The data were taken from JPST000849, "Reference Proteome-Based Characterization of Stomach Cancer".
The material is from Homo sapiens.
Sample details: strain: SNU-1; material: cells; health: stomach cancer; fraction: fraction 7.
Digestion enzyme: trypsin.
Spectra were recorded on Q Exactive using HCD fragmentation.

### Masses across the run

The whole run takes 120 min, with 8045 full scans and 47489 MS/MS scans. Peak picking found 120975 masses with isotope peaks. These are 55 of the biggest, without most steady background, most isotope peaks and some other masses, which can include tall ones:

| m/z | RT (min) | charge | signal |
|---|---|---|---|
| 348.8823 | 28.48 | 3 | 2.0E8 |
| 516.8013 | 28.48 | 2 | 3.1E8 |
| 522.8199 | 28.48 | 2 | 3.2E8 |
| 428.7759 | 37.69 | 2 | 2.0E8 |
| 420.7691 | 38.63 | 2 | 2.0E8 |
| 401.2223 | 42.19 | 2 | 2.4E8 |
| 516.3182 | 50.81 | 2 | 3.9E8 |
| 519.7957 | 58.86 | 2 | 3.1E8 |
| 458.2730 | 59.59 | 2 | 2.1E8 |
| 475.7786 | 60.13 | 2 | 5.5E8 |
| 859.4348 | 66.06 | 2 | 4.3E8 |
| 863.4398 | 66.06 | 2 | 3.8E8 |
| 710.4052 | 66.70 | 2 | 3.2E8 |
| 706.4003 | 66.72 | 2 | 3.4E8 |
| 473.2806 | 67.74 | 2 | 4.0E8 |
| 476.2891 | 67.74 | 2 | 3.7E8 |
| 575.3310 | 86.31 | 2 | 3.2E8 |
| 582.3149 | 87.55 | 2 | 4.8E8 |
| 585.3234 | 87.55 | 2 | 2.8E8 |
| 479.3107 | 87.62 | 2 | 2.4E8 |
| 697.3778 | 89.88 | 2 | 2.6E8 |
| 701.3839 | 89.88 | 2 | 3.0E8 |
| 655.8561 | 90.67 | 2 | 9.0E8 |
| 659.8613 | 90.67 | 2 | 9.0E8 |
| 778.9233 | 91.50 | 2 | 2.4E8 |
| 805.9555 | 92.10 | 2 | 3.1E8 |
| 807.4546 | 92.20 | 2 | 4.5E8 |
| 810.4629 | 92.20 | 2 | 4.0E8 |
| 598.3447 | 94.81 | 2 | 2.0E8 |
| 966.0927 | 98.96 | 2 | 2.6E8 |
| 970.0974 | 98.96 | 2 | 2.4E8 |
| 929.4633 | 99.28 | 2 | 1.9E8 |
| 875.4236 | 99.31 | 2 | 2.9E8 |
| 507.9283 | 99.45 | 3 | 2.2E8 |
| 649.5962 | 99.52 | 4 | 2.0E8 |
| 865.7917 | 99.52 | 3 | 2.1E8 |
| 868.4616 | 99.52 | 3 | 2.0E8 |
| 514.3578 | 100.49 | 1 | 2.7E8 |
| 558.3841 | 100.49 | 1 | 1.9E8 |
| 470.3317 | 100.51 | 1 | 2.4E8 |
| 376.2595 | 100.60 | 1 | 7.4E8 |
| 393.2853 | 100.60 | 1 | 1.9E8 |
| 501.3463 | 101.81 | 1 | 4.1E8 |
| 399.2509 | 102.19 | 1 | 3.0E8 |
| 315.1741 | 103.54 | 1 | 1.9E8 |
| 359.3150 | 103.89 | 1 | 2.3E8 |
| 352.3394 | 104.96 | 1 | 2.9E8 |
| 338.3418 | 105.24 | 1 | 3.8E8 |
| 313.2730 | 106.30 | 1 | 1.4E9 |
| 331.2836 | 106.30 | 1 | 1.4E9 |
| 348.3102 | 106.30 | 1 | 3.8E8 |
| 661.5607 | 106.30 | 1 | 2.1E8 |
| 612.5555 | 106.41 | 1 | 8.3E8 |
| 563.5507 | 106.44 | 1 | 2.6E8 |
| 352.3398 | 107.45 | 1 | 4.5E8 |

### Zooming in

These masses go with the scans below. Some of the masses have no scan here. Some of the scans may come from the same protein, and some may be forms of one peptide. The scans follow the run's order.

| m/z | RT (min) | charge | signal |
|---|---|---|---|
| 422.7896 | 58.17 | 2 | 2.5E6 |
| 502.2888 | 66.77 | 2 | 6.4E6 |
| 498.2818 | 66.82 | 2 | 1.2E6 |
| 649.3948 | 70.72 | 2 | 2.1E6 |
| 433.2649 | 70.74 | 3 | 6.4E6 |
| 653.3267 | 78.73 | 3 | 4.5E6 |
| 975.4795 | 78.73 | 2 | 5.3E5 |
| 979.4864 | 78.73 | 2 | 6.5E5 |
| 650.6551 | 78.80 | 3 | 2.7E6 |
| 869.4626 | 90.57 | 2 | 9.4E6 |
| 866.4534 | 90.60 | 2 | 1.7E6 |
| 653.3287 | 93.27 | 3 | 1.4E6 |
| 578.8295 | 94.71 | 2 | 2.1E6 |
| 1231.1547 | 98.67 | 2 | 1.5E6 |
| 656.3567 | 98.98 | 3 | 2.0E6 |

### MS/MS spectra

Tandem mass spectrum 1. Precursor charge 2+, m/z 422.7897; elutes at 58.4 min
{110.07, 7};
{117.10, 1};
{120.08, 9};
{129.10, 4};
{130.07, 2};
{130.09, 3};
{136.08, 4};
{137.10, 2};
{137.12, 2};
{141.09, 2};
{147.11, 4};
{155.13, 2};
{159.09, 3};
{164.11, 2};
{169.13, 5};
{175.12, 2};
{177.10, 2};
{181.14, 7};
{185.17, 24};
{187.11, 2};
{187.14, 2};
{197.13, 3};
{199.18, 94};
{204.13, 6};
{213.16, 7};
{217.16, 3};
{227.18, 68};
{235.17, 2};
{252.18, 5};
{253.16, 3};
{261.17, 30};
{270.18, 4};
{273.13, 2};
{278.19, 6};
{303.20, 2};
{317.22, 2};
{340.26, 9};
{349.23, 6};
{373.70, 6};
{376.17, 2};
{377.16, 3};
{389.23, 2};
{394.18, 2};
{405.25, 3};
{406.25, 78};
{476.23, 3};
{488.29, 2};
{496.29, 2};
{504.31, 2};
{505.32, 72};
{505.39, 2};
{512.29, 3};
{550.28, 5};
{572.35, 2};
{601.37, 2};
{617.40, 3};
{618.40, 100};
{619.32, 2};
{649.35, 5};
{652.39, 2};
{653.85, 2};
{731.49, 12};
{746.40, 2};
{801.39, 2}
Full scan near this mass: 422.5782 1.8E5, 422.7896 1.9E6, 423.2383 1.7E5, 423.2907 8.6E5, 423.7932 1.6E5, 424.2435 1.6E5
Match: LLLVGAPR[+6.0201]
Chance of being right: 99%
Marked peaks: {"164.11": "y1-NH3", "181.14": "y1", "185.17": "int(LV-CO)", "199.18": "a2", "213.16": "int(LV)", "227.18": "b2", "253.16": "y5++", "261.17": "y2-NH3", "270.18": "int(LVG)", "278.19": "y2", "340.26": "b3", "349.23": "y3", "389.23": "y4-NH3", "406.25": "y4", "488.29": "y5-NH3", "505.32": "y5", "601.37": "y6-NH3", "618.40": "y6", "731.49": "y7"}

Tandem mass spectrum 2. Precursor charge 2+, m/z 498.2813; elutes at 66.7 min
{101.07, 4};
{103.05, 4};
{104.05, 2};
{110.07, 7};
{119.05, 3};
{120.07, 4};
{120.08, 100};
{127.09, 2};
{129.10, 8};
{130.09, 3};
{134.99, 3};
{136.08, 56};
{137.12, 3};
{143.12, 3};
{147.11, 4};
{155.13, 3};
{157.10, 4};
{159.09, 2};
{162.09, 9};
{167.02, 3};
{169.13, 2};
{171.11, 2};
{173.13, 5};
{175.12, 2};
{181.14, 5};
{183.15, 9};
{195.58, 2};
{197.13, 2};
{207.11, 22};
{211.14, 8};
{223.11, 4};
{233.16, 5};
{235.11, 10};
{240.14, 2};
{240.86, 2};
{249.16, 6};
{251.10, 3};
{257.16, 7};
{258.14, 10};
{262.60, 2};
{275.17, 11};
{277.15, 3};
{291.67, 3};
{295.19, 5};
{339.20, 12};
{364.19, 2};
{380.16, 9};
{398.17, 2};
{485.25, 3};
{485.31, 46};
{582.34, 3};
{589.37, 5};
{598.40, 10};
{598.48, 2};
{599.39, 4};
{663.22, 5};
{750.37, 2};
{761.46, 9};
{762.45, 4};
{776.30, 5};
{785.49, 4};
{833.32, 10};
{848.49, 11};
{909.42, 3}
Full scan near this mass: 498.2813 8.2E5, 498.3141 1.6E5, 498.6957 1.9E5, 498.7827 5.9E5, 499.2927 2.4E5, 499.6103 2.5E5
Match: FSYLPIQK
Chance of being right: 99%
Marked peaks: {"101.07": "immonium Q", "120.08": "immonium F", "129.10": "y1-H2O", "130.09": "y1-NH3", "136.08": "immonium Y", "147.11": "y1", "183.15": "int(LP-CO)", "207.11": "a2", "211.14": "int(LP)", "223.11": "int(SY-CO)", "235.11": "b2", "249.16": "int(YL-CO)", "251.10": "int(SY)", "257.16": "y2-H2O", "258.14": "y2-NH3", "275.17": "y2", "277.15": "int(YL)", "339.20": "int(PIQ)", "364.19": "int(SYL)", "380.16": "b3-H2O", "398.17": "b3", "485.31": "y4", "598.40": "y5", "761.46": "y6", "848.49": "y7"}

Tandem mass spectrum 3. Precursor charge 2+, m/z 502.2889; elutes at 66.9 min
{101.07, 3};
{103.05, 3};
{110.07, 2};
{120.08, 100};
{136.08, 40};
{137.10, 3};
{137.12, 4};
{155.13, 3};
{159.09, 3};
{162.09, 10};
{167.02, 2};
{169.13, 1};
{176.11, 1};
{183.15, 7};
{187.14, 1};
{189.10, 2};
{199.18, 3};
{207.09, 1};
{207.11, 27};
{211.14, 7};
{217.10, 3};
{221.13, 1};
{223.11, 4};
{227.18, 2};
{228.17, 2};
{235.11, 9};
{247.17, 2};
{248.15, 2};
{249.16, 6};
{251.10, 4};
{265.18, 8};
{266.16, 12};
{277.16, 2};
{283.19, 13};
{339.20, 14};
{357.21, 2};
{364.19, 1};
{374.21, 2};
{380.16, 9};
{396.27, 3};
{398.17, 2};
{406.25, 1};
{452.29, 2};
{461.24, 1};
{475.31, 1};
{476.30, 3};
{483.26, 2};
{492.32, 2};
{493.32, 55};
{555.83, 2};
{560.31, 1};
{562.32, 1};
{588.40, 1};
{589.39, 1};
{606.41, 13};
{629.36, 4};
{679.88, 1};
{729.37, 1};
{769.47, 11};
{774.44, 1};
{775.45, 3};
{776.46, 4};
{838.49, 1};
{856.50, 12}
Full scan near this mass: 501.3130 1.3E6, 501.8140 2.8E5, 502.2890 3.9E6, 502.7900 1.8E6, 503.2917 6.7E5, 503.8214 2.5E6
Compared with scan 2, the neutral mass is about 8.02 Da heavier. Shared peaks include that scan's b2 and b3. Moved by the same mass: scan 2's y1 to 155.13, y2 to 283.19, y4 to 493.32, y5 to 606.41, y6 to 769.47.
Match: FSYLPIQK[+8.0142]
Chance of being right: 99%
Marked peaks: {"101.07": "immonium Q", "120.08": "immonium F", "136.08": "immonium Y", "137.12": "y1-H2O", "155.13": "y1", "183.15": "int(LP-CO)", "207.11": "a2", "211.14": "int(LP)", "217.10": "b2-H2O", "223.11": "int(SY-CO)", "235.11": "b2", "247.17": "y4++", "249.16": "int(YL-CO)", "251.10": "int(SY)", "265.18": "y2-H2O", "266.16": "y2-NH3", "277.16": "int(YL)", "283.19": "y2", "339.20": "int(PIQ)", "364.19": "int(SYL)", "374.21": "int(YLP)", "380.16": "b3-H2O", "396.27": "y3", "398.17": "b3", "452.29": "int(LPIQ)", "461.24": "int(SYLP)", "475.31": "y4-H2O", "476.30": "y4-NH3", "493.32": "y4", "589.39": "y5-NH3", "606.41": "y5", "769.47": "y6", "838.49": "y7-H2O", "856.50": "y7"}

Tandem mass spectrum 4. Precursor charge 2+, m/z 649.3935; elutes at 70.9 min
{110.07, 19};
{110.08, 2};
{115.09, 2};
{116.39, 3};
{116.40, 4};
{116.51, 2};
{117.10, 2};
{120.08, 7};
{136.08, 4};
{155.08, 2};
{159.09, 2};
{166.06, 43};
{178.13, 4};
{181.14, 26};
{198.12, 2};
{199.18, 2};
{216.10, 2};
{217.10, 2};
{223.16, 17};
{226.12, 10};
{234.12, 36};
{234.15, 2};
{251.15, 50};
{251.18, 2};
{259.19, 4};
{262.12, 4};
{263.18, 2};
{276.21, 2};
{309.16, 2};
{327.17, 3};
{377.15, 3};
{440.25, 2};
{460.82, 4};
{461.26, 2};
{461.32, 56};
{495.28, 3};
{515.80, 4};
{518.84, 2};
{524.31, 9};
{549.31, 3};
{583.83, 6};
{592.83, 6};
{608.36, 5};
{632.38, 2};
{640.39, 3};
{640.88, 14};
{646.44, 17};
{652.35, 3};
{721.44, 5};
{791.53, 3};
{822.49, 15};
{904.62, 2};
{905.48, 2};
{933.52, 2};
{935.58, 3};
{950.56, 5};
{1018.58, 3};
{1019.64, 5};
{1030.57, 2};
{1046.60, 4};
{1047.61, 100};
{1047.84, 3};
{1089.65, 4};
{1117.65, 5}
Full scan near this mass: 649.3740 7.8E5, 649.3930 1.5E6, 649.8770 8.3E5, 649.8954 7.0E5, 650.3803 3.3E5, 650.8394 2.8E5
Match: NFDLR[+6.0201]PGVIVR[+6.0201]
Chance of being right: 99%
Marked peaks: {"120.08": "immonium F", "181.14": "y1", "234.12": "a2", "262.12": "b2", "263.18": "y2-NH3", "377.15": "b3", "461.32": "y8++", "518.84": "y9++", "640.39": "p-H2O++", "640.88": "p-NH3++", "646.44": "y6", "652.35": "b5", "791.53": "y7-NH3", "904.62": "y8-NH3", "1018.58": "b9", "1019.64": "y9-NH3", "1117.65": "b10"}

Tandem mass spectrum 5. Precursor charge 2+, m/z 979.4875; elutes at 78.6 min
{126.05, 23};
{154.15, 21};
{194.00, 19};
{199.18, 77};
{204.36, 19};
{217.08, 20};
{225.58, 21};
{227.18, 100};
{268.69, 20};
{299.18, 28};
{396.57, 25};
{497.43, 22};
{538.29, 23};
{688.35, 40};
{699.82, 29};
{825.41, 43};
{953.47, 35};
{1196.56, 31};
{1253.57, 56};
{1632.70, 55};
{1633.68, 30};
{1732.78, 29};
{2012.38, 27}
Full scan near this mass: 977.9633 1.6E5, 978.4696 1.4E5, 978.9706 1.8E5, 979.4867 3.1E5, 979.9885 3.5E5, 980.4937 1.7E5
Match: IIVDTYGGWGAHGGGAFSGK[+8.0142]
Chance of being right: 90%
Marked peaks: {"199.18": "a2", "217.08": "int(DT)", "227.18": "b2", "299.18": "y3", "688.35": "y8", "699.82": "y15-H2O++", "825.41": "y9", "953.47": "y11", "1196.56": "y13", "1253.57": "y14", "1632.70": "y17"}

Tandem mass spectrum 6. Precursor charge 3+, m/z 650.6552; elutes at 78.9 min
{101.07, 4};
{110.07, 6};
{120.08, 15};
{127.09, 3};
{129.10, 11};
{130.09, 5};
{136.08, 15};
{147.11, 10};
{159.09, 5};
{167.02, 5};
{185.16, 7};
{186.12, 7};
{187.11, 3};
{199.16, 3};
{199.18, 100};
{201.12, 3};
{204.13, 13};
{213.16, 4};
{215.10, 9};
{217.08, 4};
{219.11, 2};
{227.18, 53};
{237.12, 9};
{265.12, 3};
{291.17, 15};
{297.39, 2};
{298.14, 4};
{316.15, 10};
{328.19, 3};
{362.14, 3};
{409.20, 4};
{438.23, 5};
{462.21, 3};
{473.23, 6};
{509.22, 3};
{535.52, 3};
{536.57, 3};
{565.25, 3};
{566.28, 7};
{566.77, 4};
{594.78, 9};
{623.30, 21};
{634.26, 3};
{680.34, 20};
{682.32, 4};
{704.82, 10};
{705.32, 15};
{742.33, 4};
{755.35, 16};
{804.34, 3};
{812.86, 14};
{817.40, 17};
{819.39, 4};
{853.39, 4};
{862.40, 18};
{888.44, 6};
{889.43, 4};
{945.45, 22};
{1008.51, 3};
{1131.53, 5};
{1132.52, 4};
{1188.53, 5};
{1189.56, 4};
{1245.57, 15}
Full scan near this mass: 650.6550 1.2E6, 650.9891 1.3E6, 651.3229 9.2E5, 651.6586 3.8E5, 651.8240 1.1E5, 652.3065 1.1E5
Compared with scan 5, the neutral mass is about 8.02 Da lighter. Recurring here: that scan's b2. Moved by the same mass: that scan's y3 to 291.17, y8 to 680.34, y9 to 817.40, y11 to 945.45, y13 to 1188.53.
Match: IIVDTYGGWGAHGGGAFSGK
Chance of being right: 99%
Marked peaks: {"110.07": "immonium H", "120.08": "immonium F", "129.10": "y1-H2O", "130.09": "y1-NH3", "136.08": "immonium Y", "147.11": "y1", "159.09": "immonium W", "185.16": "int(IV-CO)", "186.12": "y2-H2O", "187.11": "y2-NH3", "199.18": "a2", "204.13": "y2", "213.16": "int(IV)", "215.10": "int(VD)", "217.08": "int(DT)", "219.11": "int(AF)", "227.18": "b2", "237.12": "int(TY-CO)", "265.12": "int(TY)", "291.17": "y3", "298.14": "int(VDT-H2O)", "316.15": "int(VDT)", "328.19": "int(IVD)", "409.20": "y9++", "438.23": "y4", "473.23": "y11++", "566.28": "y12++", "594.78": "y13++", "623.30": "y14++", "680.34": "y8", "704.82": "y15++", "705.32": "y15++ M+1", "755.35": "y16++", "804.34": "y17-NH3++", "812.86": "y17++", "817.40": "y9", "853.39": "y18-H2O++", "862.40": "y18++", "888.44": "y10", "945.45": "y11", "1131.53": "y12", "1188.53": "y13", "1245.57": "y14"}

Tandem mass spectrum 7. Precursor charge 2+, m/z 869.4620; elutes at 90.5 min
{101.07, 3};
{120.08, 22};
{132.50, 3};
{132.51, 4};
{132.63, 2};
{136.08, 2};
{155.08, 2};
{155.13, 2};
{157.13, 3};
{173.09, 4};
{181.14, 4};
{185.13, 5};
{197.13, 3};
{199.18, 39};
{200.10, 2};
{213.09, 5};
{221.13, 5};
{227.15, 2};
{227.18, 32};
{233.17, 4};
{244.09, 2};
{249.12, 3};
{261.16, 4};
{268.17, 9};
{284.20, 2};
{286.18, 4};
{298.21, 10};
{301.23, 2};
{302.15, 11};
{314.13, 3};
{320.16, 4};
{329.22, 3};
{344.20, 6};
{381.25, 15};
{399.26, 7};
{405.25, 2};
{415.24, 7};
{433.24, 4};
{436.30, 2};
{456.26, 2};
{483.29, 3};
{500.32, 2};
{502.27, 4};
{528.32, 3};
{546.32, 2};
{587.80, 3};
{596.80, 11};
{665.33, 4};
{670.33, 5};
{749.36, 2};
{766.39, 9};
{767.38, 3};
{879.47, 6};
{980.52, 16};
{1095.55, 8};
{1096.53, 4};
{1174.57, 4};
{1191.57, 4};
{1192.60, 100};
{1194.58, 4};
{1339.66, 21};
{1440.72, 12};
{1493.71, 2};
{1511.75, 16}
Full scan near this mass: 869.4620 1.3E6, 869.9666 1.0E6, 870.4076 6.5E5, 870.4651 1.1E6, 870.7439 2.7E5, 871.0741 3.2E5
Match: LIATFPDTLTYSAYR[+6.0201]
Chance of being right: 99%
Marked peaks: {"120.08": "immonium F", "136.08": "immonium Y", "155.08": "int(AT-H2O)", "157.13": "int(IA-CO)", "173.09": "int(AT)", "181.14": "y1", "185.13": "int(IA)", "199.18": "a2", "213.09": "int(PD)", "221.13": "int(TF-CO)", "227.18": "b2", "249.12": "int(TF)", "268.17": "int(IAT-H2O)", "286.18": "int(IAT)", "298.21": "b3", "302.15": "int(ATF-H2O)", "314.13": "int(PDT)", "320.16": "int(ATF)", "344.20": "y2", "381.25": "b4-H2O", "399.26": "b4", "415.24": "y3", "433.24": "int(IATF)", "502.27": "y4", "528.32": "b5-H2O", "546.32": "b5", "587.80": "y10-H2O++", "596.80": "y10++", "665.33": "y5", "670.33": "y11++", "749.36": "y6-NH3", "766.39": "y6", "879.47": "y7", "980.52": "y8", "1095.55": "y9", "1174.57": "y10-H2O", "1192.60": "y10", "1339.66": "y11", "1440.72": "y12", "1493.71": "y13-H2O", "1511.75": "y13"}

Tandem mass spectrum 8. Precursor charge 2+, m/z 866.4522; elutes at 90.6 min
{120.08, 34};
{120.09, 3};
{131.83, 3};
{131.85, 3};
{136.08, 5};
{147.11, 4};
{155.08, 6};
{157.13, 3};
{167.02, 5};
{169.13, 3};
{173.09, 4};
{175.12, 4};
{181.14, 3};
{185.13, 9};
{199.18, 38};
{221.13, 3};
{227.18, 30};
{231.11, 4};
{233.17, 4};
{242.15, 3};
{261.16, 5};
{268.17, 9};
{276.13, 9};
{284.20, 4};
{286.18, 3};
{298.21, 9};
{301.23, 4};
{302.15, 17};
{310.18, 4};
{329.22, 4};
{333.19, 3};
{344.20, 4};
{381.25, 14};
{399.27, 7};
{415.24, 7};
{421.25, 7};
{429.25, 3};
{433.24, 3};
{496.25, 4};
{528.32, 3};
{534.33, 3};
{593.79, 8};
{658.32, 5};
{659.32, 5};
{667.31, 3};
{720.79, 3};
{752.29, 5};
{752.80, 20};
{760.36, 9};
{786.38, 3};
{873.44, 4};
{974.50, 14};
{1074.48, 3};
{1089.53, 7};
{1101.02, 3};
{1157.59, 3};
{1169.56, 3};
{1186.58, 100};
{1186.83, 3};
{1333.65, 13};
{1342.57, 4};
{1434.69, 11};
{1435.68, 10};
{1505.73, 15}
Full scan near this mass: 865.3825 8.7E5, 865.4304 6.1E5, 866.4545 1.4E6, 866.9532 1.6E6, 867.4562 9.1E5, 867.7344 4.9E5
Relative to scan 7, the neutral mass is about 6.02 Da lighter. Recurring here: that scan's b2, b3 and b4. Shifted by that mass: scan 7's y1 to 175.12, y4 to 496.25, y5 to 659.32, y6 to 760.36, y7 to 873.44.
Match: LIATFPDTLTYSAYR
Chance of being right: 99%
Marked peaks: {"120.08": "immonium F", "136.08": "immonium Y", "155.08": "int(AT-H2O)", "157.13": "int(IA-CO)", "173.09": "int(AT)", "175.12": "y1", "185.13": "int(IA)", "199.18": "a2", "227.18": "b2", "268.17": "int(IAT-H2O)", "286.18": "int(IAT)", "298.21": "b3", "381.25": "b4-H2O", "399.27": "b4", "433.24": "int(IATF)", "496.25": "y4", "528.32": "b5-H2O", "593.79": "y10++", "658.32": "y11-H2O++", "659.32": "y5", "760.36": "y6", "873.44": "y7", "974.50": "y8", "1089.53": "y9", "1186.58": "y10", "1333.65": "y11", "1434.69": "y12", "1505.73": "y13"}

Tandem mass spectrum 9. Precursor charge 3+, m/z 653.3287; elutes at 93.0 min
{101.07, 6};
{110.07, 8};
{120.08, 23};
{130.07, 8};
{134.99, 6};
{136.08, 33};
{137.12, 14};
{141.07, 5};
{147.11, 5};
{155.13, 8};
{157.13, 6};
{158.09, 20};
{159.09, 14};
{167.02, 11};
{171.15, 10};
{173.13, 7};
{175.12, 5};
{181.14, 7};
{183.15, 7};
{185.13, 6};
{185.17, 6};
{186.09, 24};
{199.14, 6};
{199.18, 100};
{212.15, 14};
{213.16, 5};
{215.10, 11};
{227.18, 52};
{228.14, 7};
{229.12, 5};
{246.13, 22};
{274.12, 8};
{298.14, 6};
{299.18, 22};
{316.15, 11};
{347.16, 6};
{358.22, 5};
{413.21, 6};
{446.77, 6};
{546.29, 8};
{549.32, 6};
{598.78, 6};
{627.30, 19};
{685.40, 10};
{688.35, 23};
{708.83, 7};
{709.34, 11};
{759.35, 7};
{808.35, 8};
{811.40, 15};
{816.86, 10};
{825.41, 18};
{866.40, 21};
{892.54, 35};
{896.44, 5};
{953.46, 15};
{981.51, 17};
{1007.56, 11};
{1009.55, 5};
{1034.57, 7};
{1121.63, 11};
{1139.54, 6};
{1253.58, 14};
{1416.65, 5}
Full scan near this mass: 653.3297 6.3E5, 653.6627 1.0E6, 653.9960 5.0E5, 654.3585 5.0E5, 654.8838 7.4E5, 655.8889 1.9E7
The same neutral mass as scan 5, at another charge, but 14 min later. Shared peaks include scan 5's b2, y3, y8, y9, y11 and y14.
Match: IIVDTYGGWGAHGGGAFSGK[+8.0142]
Chance of being right: 99%
Marked peaks: {"110.07": "immonium H", "120.08": "immonium F", "136.08": "immonium Y", "137.12": "y1-H2O", "155.13": "y1", "159.09": "immonium W", "185.17": "int(IV-CO)", "186.09": "int(GGA)", "199.18": "a2", "212.15": "y2", "213.16": "int(IV)", "215.10": "int(VD)", "227.18": "b2", "298.14": "int(VDT-H2O)", "299.18": "y3", "316.15": "int(VDT)", "413.21": "y9++", "598.78": "y13++", "627.30": "y14++", "688.35": "y8", "708.83": "y15++", "709.34": "y15++ M+1", "759.35": "y16++", "808.35": "y17-NH3++", "816.86": "y17++", "825.41": "y9", "866.40": "y18++", "896.44": "y10", "953.46": "y11", "1139.54": "y12", "1253.58": "y14", "1416.65": "y15"}

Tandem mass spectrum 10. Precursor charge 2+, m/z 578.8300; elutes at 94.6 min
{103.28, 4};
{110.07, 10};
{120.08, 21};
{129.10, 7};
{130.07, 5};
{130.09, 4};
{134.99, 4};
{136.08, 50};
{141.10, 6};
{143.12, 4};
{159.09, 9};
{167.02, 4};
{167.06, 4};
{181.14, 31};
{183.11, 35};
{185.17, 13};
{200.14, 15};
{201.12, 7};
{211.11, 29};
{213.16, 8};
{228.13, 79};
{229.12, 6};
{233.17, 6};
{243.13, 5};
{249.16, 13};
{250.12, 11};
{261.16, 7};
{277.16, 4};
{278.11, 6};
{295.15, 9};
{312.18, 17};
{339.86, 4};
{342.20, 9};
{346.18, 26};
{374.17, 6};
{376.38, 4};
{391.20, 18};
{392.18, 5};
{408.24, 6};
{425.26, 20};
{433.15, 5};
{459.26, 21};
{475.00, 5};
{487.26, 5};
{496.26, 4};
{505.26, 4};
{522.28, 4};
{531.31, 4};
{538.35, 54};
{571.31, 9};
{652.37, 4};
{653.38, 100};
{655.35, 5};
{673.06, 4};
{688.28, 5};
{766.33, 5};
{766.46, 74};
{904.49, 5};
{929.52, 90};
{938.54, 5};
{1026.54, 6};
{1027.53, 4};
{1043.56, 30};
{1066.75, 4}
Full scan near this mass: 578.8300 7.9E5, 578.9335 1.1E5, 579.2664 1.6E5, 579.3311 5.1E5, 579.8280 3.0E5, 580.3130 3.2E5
Match: LNYLDILMR[+6.0201]
Chance of being right: 99%
Marked peaks: {"136.08": "immonium Y", "181.14": "y1", "200.14": "a2", "201.12": "int(LD-CO)", "211.11": "b2-NH3", "228.13": "b2", "229.12": "int(LD)", "249.16": "int(YL-CO)", "250.12": "int(NY-CO)", "277.16": "int(YL)", "278.11": "int(NY)", "295.15": "y2-NH3", "312.18": "y2", "342.20": "int(LDI)", "374.17": "b3-NH3", "391.20": "b3", "392.18": "int(YLD)", "408.24": "y3-NH3", "425.26": "y3", "487.26": "b4-NH3", "538.35": "y4", "653.38": "y5", "766.46": "y6", "929.52": "y7", "1026.54": "y8-NH3", "1043.56": "y8"}

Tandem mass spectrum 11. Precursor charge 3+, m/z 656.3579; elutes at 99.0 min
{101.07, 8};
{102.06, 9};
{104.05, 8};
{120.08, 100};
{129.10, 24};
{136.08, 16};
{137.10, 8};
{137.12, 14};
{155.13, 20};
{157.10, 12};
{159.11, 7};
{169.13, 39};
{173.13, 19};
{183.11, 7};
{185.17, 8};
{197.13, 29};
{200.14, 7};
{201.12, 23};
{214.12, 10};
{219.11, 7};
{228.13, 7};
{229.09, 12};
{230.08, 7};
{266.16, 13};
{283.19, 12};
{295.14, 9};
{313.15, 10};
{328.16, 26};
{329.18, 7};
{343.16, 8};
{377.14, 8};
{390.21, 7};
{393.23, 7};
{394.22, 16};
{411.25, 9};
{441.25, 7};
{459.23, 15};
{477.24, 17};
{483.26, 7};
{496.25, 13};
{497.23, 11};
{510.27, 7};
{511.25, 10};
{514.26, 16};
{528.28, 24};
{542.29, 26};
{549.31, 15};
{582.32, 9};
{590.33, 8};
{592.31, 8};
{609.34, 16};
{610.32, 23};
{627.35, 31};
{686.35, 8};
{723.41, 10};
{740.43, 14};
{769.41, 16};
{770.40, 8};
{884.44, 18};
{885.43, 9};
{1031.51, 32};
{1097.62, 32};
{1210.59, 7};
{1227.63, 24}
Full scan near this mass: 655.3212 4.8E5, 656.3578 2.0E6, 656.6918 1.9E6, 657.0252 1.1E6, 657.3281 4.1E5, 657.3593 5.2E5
Match: ISVNNVLPVFDNLMQQK[+8.0142]
Chance of being right: 99%
Marked peaks: {"101.07": "immonium Q", "104.05": "immonium M", "120.08": "immonium F", "137.12": "y1-H2O", "155.13": "y1", "169.13": "int(PV-CO)", "173.13": "a2", "183.11": "b2-H2O", "197.13": "int(PV)", "200.14": "int(NL-CO)", "201.12": "b2", "214.12": "int(VN)", "228.13": "int(NL)", "229.09": "int(NN)", "230.08": "int(DN)", "266.16": "y2-NH3", "283.19": "y2", "328.16": "int(VNN)", "343.16": "int(DNL)", "377.14": "int(FDN)", "393.23": "y3-H2O", "394.22": "y3-NH3", "411.25": "y3", "441.25": "int(NNVL)", "459.23": "int(PVFD)", "510.27": "b5-H2O", "511.25": "b5-NH3", "528.28": "b5", "542.29": "y4", "609.34": "b6-H2O", "610.32": "b6-NH3", "627.35": "b6", "686.35": "int(PVFDNL)", "723.41": "b7-NH3", "740.43": "b7", "769.41": "y6", "884.44": "y7", "1031.51": "y8", "1227.63": "y10"}

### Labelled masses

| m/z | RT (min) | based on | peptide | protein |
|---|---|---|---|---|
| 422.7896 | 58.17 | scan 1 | LLLVGAPR[+6.0201] | ITGA6 |
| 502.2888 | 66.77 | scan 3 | FSYLPIQK[+8.0142] | ITGA6 |
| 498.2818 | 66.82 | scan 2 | FSYLPIQK | ITGA6 |
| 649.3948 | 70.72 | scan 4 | NFDLR[+6.0201]PGVIVR[+6.0201] | MAT2A (or a close relative) |
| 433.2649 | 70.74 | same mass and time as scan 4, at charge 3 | NFDLR[+6.0201]PGVIVR[+6.0201] | MAT2A (or a close relative) |
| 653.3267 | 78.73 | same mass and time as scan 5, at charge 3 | IIVDTYGGWGAHGGGAFSGK[+8.0142] | MAT2A (or a close relative) |
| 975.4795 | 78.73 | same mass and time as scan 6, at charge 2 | IIVDTYGGWGAHGGGAFSGK | MAT2A (or a close relative) |
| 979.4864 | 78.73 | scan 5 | IIVDTYGGWGAHGGGAFSGK[+8.0142] | MAT2A (or a close relative) |
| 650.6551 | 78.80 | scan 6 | IIVDTYGGWGAHGGGAFSGK | MAT2A (or a close relative) |
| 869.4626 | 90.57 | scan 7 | LIATFPDTLTYSAYR[+6.0201] | ITGA6 |
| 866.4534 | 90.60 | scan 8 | LIATFPDTLTYSAYR | ITGA6 |
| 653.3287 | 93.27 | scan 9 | IIVDTYGGWGAHGGGAFSGK[+8.0142] | MAT2A (or a close relative) |
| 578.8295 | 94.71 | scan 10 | LNYLDILMR[+6.0201] | ITGA6 |
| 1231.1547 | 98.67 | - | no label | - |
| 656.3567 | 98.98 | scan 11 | ISVNNVLPVFDNLMQQK[+8.0142] | CTSD |

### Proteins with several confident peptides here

- Scans 1, 2, 3, 7, 8 and 10: 4 peptides of Integrin alpha-6 (ITGA6, P23229). These scans cover residues 61-68, 691-698, 739-753 and 1007-1015 of its 1130 residues.
- Scans 4, 5, 6 and 9: 2 peptides of S-adenosylmethionine synthase isoform type-2 (MAT2A, P31153). These scans cover residues 266-285 and 352-362 of its 395 residues. Each could also come from a close relative.